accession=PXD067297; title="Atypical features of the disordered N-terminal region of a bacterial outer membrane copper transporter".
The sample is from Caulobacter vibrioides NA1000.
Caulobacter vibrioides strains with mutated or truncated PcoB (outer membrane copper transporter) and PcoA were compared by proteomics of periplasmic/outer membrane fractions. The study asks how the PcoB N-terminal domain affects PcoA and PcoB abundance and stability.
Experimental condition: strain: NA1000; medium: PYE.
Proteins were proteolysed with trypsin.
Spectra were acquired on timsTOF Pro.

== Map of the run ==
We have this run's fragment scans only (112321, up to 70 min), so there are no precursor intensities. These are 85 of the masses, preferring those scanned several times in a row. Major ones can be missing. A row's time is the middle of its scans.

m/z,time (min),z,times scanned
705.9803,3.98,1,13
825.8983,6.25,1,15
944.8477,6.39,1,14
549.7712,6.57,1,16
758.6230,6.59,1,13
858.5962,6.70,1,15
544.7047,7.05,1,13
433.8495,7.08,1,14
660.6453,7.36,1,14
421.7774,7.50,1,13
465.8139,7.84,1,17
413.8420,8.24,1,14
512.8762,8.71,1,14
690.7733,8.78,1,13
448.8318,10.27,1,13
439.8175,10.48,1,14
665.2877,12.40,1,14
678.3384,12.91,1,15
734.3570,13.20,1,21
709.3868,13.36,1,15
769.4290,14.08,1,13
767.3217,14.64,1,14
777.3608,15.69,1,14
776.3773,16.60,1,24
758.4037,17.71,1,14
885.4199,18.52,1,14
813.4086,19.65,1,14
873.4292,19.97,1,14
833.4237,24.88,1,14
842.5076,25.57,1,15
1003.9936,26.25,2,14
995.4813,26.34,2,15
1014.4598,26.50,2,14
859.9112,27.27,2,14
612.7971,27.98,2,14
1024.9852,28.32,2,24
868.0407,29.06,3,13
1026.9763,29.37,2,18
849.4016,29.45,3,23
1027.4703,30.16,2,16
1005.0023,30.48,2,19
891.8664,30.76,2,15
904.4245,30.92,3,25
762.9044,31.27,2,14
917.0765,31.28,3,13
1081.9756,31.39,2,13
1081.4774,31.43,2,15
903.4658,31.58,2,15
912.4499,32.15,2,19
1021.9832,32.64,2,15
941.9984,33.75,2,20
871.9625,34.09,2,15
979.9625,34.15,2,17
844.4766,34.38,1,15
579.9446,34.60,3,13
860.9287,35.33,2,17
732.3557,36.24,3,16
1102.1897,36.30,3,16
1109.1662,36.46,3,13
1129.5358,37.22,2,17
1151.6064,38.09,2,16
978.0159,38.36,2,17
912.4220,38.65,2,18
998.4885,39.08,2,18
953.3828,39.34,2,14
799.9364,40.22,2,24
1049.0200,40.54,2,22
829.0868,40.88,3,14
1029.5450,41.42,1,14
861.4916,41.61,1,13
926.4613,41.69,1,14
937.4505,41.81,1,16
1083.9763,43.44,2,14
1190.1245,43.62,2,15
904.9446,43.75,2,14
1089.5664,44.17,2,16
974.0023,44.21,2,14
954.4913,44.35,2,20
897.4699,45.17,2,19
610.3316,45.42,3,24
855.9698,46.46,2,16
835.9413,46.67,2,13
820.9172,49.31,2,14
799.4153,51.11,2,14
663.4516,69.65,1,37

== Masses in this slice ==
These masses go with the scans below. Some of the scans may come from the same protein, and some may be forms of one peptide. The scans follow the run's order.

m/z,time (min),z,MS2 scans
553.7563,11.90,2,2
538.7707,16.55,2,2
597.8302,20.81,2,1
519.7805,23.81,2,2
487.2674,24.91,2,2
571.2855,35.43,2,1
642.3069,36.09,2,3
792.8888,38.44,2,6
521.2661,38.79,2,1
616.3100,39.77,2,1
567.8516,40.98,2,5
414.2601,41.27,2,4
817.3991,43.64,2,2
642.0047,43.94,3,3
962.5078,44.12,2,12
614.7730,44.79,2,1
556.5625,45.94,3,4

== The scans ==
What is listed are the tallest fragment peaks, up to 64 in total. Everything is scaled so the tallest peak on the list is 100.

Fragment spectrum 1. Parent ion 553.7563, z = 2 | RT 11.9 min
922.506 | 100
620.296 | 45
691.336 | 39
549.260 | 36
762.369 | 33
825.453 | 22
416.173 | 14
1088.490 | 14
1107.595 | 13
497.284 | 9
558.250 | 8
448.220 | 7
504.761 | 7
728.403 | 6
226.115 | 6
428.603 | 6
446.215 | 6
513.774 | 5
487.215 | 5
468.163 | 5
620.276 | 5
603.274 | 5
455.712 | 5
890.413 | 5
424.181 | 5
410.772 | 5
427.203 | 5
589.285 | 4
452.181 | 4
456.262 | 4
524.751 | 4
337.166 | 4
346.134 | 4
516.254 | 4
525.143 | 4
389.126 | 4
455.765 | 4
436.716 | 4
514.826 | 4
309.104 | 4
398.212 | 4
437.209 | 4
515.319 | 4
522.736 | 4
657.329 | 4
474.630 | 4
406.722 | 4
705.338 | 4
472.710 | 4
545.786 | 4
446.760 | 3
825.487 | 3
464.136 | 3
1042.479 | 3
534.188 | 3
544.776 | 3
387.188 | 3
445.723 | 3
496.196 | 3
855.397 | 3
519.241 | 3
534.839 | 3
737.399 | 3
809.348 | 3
Fragment annotation:
448.220: y4
549.260: y5 +T
620.296: y6 +A
691.336: y7 +A
762.369: y8 +A
445.723: y9^2 +Q
416.173: b4
487.215: b5 +A
558.250: b6 +A
603.274: y6-17
337.166: y7-18^2
436.716: y9-18^2
437.209: y9-17^2
Proposed peptide: TDQAAATSADR
Confidence: 99%

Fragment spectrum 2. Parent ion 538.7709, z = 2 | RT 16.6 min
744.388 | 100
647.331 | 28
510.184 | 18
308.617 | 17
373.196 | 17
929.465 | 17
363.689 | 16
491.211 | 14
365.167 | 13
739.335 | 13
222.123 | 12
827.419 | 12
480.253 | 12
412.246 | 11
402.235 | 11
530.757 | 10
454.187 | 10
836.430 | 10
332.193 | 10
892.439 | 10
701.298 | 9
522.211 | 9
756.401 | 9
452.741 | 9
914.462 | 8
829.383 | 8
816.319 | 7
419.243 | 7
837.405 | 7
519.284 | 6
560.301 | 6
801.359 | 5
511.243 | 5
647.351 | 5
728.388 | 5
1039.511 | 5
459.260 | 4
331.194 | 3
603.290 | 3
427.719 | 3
Fragment annotation:
331.194: y3 +PSK
402.235: y4 +A
459.260: y5 +G
560.301: y6 +T
647.331: y7 +S
744.388: y8 +P
929.465: y10 +GQ
363.689: y8-18^2
427.719: y9-18^2
Proposed peptide: FGQPSTGAPSK
Confidence: 99%

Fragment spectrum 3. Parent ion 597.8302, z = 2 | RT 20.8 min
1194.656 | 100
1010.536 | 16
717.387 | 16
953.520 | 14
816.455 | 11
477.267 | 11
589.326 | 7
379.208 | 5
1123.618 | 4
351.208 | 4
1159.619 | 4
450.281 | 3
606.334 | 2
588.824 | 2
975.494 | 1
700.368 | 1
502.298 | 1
Fragment annotation:
502.298: y4
589.326: y5 +S
717.387: y6 +Q
816.455: y7 +V
953.520: y8 +H
1010.536: y9 +G
1123.618: y10 +L
379.208: b4
606.334: b6 +VQ
588.824: p-18^2
1194.656: p
Proposed peptide: ALGHVQSVVER
Confidence: 99%

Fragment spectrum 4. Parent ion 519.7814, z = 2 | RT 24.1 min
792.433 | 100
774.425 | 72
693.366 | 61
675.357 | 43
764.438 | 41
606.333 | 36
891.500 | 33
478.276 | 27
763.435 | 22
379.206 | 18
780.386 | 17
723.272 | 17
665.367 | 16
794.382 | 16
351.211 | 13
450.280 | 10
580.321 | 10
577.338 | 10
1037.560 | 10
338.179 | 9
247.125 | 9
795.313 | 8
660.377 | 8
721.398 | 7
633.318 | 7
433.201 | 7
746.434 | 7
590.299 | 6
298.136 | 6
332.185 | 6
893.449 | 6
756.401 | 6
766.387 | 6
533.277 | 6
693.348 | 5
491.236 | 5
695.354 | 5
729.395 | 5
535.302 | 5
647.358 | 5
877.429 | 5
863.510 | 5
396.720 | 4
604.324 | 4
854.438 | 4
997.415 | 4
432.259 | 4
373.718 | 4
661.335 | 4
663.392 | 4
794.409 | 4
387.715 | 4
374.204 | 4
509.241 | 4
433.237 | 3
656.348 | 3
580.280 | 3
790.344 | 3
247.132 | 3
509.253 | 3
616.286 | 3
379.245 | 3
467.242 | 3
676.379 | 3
Compared with scan 3, the neutral mass is about 156.10 Da lighter. Recurring here: that scan's b4 and b6. Moved by the same mass: scan 3's y9 to 854.438 (y8 here).
Fragment annotation:
247.132: y2 +VE
854.438: y8
379.206: b4
478.276: b5 +V
606.333: b6 +Q
693.366: b7 +S
792.433: b8 +V
396.720: b8^2
891.500: b9 +V
780.386: y7-17
675.357: b7-18
338.179: b7-18^2
774.425: b8-18
387.715: b8-18^2
351.211: a4
450.280: a5
665.367: a7
764.438: a8
863.510: a9
Proposed peptide: ALGHVQSVVE
Confidence: 99%

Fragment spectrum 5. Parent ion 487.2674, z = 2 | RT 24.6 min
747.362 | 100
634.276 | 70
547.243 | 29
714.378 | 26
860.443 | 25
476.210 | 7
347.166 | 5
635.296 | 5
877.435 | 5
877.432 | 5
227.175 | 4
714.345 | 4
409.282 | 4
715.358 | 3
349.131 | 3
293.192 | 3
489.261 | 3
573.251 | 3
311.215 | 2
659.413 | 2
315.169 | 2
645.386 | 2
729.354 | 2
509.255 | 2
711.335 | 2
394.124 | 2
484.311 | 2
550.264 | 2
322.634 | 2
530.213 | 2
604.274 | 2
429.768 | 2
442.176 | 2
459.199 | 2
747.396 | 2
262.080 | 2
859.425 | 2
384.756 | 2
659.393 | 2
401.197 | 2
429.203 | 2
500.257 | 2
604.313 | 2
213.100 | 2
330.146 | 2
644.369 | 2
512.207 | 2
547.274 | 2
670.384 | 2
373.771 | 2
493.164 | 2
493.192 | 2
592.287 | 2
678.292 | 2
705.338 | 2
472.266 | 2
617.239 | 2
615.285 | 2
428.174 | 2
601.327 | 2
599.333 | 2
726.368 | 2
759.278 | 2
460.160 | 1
Fragment annotation:
347.166: y3 +GDR
476.210: y4 +E
547.243: y5 +A
634.276: y6 +S
747.362: y7 +L
860.443: y8 +L
227.175: b2 +IL
530.213: y5-17
729.354: y7-18
409.282: b4-18
Proposed peptide: ILLSAEGDR
Confidence: 99%

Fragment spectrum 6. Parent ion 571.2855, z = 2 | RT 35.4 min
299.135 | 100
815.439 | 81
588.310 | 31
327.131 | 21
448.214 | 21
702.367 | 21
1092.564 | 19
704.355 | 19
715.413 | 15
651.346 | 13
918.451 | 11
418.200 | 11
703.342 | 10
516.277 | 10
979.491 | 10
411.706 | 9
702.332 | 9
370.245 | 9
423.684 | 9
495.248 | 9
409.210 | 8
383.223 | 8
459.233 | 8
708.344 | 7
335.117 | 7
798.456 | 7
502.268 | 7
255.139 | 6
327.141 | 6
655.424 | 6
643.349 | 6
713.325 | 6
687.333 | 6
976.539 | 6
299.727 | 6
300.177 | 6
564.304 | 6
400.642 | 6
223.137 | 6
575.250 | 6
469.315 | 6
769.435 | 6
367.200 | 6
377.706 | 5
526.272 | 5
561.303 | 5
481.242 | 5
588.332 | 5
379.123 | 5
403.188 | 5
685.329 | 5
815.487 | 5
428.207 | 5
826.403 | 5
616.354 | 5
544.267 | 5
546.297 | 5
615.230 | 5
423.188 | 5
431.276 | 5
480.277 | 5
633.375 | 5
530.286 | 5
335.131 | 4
Fragment annotation:
255.139: y2 +VH
418.200: y3 +Y
588.310: y5 +GL
702.367: y6 +N
815.439: y7 +L
327.131: b2 +YY
685.329: y6-17
481.242: y8-17^2
299.135: a2
448.214: internal YLNG
Proposed peptide: YYLNGLYVH
Confidence: 95%

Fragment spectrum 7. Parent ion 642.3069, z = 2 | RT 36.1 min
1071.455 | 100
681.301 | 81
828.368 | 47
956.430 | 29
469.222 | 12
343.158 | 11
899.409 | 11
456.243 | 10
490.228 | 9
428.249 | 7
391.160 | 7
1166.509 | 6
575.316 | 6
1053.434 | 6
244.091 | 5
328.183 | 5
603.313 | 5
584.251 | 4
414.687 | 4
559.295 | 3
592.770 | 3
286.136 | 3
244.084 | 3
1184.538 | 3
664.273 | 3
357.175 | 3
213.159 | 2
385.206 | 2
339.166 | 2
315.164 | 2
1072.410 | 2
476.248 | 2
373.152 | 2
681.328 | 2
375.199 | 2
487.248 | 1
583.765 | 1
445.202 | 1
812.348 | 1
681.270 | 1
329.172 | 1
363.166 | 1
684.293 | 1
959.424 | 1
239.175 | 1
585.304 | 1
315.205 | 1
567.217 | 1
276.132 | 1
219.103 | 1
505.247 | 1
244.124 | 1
Fragment annotation:
469.222: y3 +YMR
584.251: y4 +D
681.301: y5 +P
828.368: y6 +F
414.687: y6^2
899.409: y7 +A
956.430: y8 +G
1071.455: y9 +D
1184.538: y10 +I
592.770: y10^2
213.159: b2 +VI
328.183: b3 +D
385.206: b4 +G
456.243: b5 +A
603.313: b6 +F
567.217: y4-17
664.273: y5-17
1053.434: y9-18
583.765: y10-18^2
585.304: b6-18
428.249: a5
575.316: a6
244.091: internal DGA
276.132: internal GAF
357.175: internal IDGA
391.160: internal DGAF
Proposed peptide: VIDGAFPDYMR
Confidence: 99%

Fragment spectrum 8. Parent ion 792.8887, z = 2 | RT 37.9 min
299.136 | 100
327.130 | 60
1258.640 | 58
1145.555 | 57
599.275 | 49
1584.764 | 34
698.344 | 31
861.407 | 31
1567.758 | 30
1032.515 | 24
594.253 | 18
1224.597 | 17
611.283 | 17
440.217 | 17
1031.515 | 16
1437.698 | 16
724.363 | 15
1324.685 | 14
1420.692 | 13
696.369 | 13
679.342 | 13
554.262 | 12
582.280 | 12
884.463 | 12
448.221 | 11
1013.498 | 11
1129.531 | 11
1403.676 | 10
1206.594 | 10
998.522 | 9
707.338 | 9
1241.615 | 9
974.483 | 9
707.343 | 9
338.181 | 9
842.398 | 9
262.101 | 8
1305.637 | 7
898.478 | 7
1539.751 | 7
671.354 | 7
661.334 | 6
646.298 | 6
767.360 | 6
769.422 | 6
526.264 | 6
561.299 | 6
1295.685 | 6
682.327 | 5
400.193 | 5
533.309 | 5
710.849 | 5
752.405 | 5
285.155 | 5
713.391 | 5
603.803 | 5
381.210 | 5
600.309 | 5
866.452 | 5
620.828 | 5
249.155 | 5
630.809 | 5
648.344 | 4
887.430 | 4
Compared with scan 6, the neutral mass is about 443.21 Da heavier. The peaks in common include scan 6's b2. Shifted by that mass: scan 6's y2 to 698.344 (y6 here), y3 to 861.407 (y7 here), y5 to 1031.515 (y9 here), y6 to 1145.555 (y10 here), y7 to 1258.640 (y11 here).
Fragment annotation:
262.101: y2 +NE
599.275: y5 +HTV
698.344: y6 +V
861.407: y7 +Y
974.483: y8 +L
1031.515: y9 +G
1145.555: y10 +N
1258.640: y11 +L
327.130: b2 +YY
440.217: b3 +L
554.262: b4 +N
611.283: b5 +G
724.363: b6 +L
887.430: b7 +Y
1224.597: b10 +VHT
1437.698: b12 +VN
1013.498: y9-18
1241.615: y11-17
620.828: y11-18^2
1403.676: y12-18
594.253: b5-17
707.338: b6-17
1206.594: b10-18
603.803: b10-18^2
1305.637: b11-18
1420.692: b12-17
710.849: b12-17^2
299.136: a2
526.264: a4
696.369: a6
1584.764: p
285.155: internal LNG
338.181: internal VHT
448.221: internal YLNG
Proposed peptide: YYLNGLYVHTVNE
Confidence: 99%

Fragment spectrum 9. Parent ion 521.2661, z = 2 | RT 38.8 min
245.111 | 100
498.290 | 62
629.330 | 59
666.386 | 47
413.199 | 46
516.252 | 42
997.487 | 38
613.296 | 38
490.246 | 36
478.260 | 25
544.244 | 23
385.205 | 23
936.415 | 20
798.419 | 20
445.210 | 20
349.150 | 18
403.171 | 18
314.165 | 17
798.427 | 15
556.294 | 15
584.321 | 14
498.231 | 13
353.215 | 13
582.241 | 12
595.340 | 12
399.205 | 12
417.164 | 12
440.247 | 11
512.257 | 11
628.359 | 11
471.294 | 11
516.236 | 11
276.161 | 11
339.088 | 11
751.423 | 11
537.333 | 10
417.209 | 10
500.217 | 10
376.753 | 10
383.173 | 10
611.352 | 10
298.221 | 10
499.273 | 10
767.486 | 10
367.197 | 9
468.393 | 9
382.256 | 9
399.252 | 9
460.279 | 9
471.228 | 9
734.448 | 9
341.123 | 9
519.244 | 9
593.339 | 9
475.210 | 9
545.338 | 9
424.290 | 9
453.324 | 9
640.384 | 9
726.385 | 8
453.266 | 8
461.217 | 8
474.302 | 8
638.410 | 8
Fragment annotation:
245.111: y2 +PE
413.199: y4 +PA
544.244: y5 +M
498.290: b5
629.330: b6 +M
726.385: b7 +P
512.257: p-18^2
385.205: internal ALAE
445.210: internal LAEM
Proposed peptide: LALAEMPAPE
Confidence: 55%
Could also be: something else (confidence 45%)

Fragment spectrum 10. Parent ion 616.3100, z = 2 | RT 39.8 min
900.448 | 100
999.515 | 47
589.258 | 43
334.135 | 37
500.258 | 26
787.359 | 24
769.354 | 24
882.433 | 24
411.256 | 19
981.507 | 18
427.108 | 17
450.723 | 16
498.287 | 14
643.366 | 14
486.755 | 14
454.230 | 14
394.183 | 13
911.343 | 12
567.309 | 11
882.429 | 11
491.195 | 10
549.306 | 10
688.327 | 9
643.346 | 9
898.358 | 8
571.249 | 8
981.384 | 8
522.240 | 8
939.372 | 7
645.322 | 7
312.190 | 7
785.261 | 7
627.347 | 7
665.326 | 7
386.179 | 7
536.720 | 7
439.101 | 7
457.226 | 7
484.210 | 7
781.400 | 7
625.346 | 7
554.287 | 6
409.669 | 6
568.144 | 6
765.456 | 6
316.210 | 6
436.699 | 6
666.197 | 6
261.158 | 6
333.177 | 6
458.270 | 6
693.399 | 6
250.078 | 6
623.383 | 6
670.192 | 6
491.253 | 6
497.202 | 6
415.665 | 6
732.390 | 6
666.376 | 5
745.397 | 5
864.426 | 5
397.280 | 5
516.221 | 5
Fragment annotation:
643.366: y6
334.135: b3 +FAD
589.258: b6 +PAS
787.359: b8 +PT
900.448: b9 +L
999.515: b10 +V
625.346: y6-18
484.210: b5-18
571.249: b6-18
769.354: b8-18
882.433: b9-18
981.507: b10-18
312.190: internal PTL
411.256: internal PTLV
454.230: internal PASPT
567.309: internal PASPTL
Proposed peptide: FADPASPTLVVD
Confidence: 85%
Could also be: something else (confidence 15%)

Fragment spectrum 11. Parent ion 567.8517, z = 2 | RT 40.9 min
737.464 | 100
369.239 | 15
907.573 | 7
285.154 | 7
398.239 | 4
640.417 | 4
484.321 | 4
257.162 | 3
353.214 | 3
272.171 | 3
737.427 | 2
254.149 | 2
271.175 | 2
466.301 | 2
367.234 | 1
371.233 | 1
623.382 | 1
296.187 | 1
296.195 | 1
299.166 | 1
Fragment annotation:
272.171: y2 +PR
371.233: y3 +V
484.321: y4 +I
640.417: y6 +GV
737.464: y7 +P
369.239: y7^2
907.573: y9 +GI
285.154: b4
398.239: b5 +I
623.382: y6-17
257.162: a4
254.149: internal PGV
367.234: internal VGIP
466.301: internal PGVIV
Proposed peptide: GAVGIPGVIVPR
Confidence: 99%

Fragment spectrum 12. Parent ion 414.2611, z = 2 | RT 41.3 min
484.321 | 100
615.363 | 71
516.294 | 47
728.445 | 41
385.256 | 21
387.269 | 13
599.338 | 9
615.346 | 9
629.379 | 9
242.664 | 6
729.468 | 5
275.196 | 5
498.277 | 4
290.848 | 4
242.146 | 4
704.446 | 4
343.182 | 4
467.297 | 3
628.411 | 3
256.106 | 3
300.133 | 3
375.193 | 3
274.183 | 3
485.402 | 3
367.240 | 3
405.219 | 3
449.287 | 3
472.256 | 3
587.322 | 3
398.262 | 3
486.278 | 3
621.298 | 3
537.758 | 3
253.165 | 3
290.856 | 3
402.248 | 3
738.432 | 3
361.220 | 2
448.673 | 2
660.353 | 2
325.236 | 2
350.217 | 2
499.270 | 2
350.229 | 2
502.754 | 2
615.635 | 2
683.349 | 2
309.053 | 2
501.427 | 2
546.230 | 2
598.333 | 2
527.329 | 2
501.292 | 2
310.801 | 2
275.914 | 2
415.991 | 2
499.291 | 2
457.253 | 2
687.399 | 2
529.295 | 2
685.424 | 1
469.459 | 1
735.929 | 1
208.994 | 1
Fragment annotation:
274.183: y2 +RV
387.269: y3 +L
484.321: y4 +P
242.664: y4^2
615.363: y5 +M
728.445: y6 +L
467.297: y4-17
598.333: y5-17
Proposed peptide: VLMPLRV
Confidence: 99%

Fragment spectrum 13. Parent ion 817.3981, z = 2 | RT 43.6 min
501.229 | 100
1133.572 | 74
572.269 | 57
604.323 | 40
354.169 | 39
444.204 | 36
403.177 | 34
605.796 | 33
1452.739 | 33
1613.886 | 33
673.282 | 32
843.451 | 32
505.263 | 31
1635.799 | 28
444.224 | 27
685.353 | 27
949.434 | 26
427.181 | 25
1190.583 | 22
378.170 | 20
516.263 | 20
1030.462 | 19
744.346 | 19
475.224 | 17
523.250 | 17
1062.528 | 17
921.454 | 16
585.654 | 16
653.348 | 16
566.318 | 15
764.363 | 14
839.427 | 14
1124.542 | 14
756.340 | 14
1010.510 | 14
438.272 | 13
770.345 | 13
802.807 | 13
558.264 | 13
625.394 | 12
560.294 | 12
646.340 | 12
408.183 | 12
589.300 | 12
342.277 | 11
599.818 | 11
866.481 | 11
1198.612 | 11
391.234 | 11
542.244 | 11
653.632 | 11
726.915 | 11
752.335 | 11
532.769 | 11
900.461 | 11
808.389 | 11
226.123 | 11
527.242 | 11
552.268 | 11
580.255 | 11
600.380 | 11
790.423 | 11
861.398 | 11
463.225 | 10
Fragment annotation:
444.204: y4
501.229: y5 +G
572.269: y6 +A
685.353: y7 +I
1030.462: y10 +C(+57.02)GQ
505.263: b4
604.323: b5 +V
764.363: b6 +C(+57.02)
949.434: b8 +GQ
1062.528: b9 +I
1133.572: b10 +A
1190.583: b11 +G
427.181: y4-17
1452.739: y14-18
921.454: a8
808.389: p-18^2
Proposed peptide: YLLDVC(+57.02)GQIAGPQAE
Confidence: 99%

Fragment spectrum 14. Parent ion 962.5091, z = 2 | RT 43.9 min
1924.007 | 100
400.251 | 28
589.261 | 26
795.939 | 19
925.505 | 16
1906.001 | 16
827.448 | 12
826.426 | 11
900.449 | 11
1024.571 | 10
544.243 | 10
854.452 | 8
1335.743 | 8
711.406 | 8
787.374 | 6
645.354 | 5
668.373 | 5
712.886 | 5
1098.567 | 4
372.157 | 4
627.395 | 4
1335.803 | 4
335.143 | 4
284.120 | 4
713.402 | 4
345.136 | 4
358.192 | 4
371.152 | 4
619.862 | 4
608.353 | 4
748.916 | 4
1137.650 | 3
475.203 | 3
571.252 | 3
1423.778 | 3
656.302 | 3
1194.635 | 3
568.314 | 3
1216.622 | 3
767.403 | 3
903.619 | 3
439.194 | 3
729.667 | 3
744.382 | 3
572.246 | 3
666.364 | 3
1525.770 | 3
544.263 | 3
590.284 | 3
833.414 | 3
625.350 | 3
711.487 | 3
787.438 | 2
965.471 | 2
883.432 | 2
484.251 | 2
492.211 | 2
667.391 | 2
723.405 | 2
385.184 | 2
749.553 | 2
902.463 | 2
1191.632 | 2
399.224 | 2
Against scan 10, this peptide measures about 692.40 Da heavier. Shared peaks include that scan's b6, b8 and b9. Shifted by that mass: that scan's y6 to 1335.743 (y13 here).
Fragment annotation:
400.251: y4
711.406: y7 +PVD
826.426: y8 +D
925.505: y9 +V
1024.571: y10 +V
1137.650: y11 +L
619.862: y12^2 +T
1335.743: y13 +P
668.373: y13^2
795.939: y16^2 +PAS
589.261: b6
787.374: b8 +PT
900.449: b9 +L
1098.567: b11 +VV
787.438: y16-17^2
571.252: b6-18
1924.007: p
399.224: internal SPTL
Proposed peptide: FADPASPTLVVDPVDPGVK
Confidence: 99%

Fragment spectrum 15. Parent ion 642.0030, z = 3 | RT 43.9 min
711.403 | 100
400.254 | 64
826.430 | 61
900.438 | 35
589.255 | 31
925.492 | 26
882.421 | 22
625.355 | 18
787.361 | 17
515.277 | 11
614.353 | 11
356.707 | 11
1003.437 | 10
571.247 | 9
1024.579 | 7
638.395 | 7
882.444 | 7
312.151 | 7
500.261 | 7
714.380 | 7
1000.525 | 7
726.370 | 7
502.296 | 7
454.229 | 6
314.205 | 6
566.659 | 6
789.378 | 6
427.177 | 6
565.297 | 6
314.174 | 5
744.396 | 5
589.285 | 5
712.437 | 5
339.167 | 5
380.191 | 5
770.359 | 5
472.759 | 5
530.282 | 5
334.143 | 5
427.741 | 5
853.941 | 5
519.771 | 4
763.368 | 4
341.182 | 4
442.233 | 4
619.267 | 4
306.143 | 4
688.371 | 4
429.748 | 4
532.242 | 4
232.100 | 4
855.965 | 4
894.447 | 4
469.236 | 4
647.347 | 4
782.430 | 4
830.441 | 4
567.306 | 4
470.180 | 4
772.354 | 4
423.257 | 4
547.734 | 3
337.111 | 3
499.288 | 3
Same neutral mass as scan 14, at another charge and at about the same time. The peaks in common include scan 14's b6, b8, b9, y4, y7, y8, y9 and y10.
Fragment annotation:
400.254: y4
515.277: y5 +D
614.353: y6 +V
711.403: y7 +P
826.430: y8 +D
925.492: y9 +V
1024.579: y10 +V
334.143: b3 +FAD
589.255: b6 +PAS
787.361: b8 +PT
900.438: b9 +L
571.247: b6-18
882.444: b9-18
306.143: a3
314.205: internal TLV
454.229: internal PASPT
565.297: internal PVDPGV
625.355: internal PTLVVD
Proposed peptide: FADPASPTLVVDPVDPGVK
Confidence: 99%

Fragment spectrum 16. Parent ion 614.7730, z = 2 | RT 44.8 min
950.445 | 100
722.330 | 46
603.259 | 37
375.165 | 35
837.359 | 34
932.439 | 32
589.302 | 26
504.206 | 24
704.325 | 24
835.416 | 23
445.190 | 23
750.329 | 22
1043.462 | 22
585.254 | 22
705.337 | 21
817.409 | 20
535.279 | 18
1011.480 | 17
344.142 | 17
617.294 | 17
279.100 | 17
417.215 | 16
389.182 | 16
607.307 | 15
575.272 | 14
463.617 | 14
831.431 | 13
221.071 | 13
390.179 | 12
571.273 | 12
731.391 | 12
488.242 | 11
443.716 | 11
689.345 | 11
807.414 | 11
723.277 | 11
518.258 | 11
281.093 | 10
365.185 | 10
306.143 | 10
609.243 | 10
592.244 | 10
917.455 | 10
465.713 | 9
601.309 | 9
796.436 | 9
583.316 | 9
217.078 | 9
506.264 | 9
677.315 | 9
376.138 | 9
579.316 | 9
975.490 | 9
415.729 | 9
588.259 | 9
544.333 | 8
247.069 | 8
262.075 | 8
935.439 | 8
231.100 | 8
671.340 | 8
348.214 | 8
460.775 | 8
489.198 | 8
Fragment annotation:
279.100: y2 +ME
723.277: y6
506.264: b5
607.307: b6 +T
722.330: b7 +D
835.416: b8 +L
950.445: b9 +D
489.198: y4-18
417.215: b4-18
488.242: b5-18
589.302: b6-18
704.325: b7-18
817.409: b8-18
932.439: b9-18
306.143: internal FSA
344.142: internal DLD
445.190: internal TDLD
Proposed peptide: LSFSATDLDME
Confidence: 98%

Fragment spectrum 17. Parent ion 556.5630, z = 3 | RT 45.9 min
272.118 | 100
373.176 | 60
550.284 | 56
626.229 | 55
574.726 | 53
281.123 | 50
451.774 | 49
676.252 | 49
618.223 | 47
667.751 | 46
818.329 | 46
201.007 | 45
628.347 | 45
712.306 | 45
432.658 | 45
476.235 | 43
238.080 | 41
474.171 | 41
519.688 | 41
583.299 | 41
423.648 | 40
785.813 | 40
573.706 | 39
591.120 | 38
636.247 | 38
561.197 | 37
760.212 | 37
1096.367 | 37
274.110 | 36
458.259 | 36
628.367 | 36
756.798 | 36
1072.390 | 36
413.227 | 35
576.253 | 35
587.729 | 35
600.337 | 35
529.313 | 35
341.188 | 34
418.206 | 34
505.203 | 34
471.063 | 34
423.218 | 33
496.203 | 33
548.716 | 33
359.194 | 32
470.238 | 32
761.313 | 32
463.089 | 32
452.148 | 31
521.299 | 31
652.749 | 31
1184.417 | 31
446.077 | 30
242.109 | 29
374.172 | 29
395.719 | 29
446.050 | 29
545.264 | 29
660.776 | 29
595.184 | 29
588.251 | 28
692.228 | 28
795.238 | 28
Fragment annotation: none
Proposed peptide: no reliable match

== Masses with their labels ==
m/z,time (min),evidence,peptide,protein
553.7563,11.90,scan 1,TDQAAATSADR,cheW
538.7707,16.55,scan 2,FGQPSTGAPSK,Aminotransferase (A0A0H3CCD5)
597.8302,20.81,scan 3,ALGHVQSVVER,dnaN
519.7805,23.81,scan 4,ALGHVQSVVE,dnaN
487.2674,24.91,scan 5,ILLSAEGDR,dnaN
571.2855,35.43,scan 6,YYLNGLYVH,dnaN
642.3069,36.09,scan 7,VIDGAFPDYMR,dnaN
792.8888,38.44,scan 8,YYLNGLYVHTVNE,dnaN
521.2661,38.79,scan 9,LALAEMPAPE (uncertain),"dnaN, if the peptide is right"
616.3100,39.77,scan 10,FADPASPTLVVD,dnaN
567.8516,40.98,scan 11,GAVGIPGVIVPR,dnaN
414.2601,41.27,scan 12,VLMPLRV,dnaN
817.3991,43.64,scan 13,YLLDVC(+57.02)GQIAGPQAE,dnaN
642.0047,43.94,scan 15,FADPASPTLVVDPVDPGVK,dnaN
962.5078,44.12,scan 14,FADPASPTLVVDPVDPGVK,dnaN
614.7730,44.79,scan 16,LSFSATDLDME,dnaN
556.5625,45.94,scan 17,unlabelled,-

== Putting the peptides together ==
- Scans 3, 4, 5, 6, 7, 8, 10, 11, 12, 13, 14, 15 and 16: 12 peptides of Beta sliding clamp (dnaN, B8GXP6). These scans cover residues 13-23, 33-52, 154-166, 192-203, 242-252, 329-343, 346-364 and 366-372 of its 372 residues. Scan 9 may belong here too.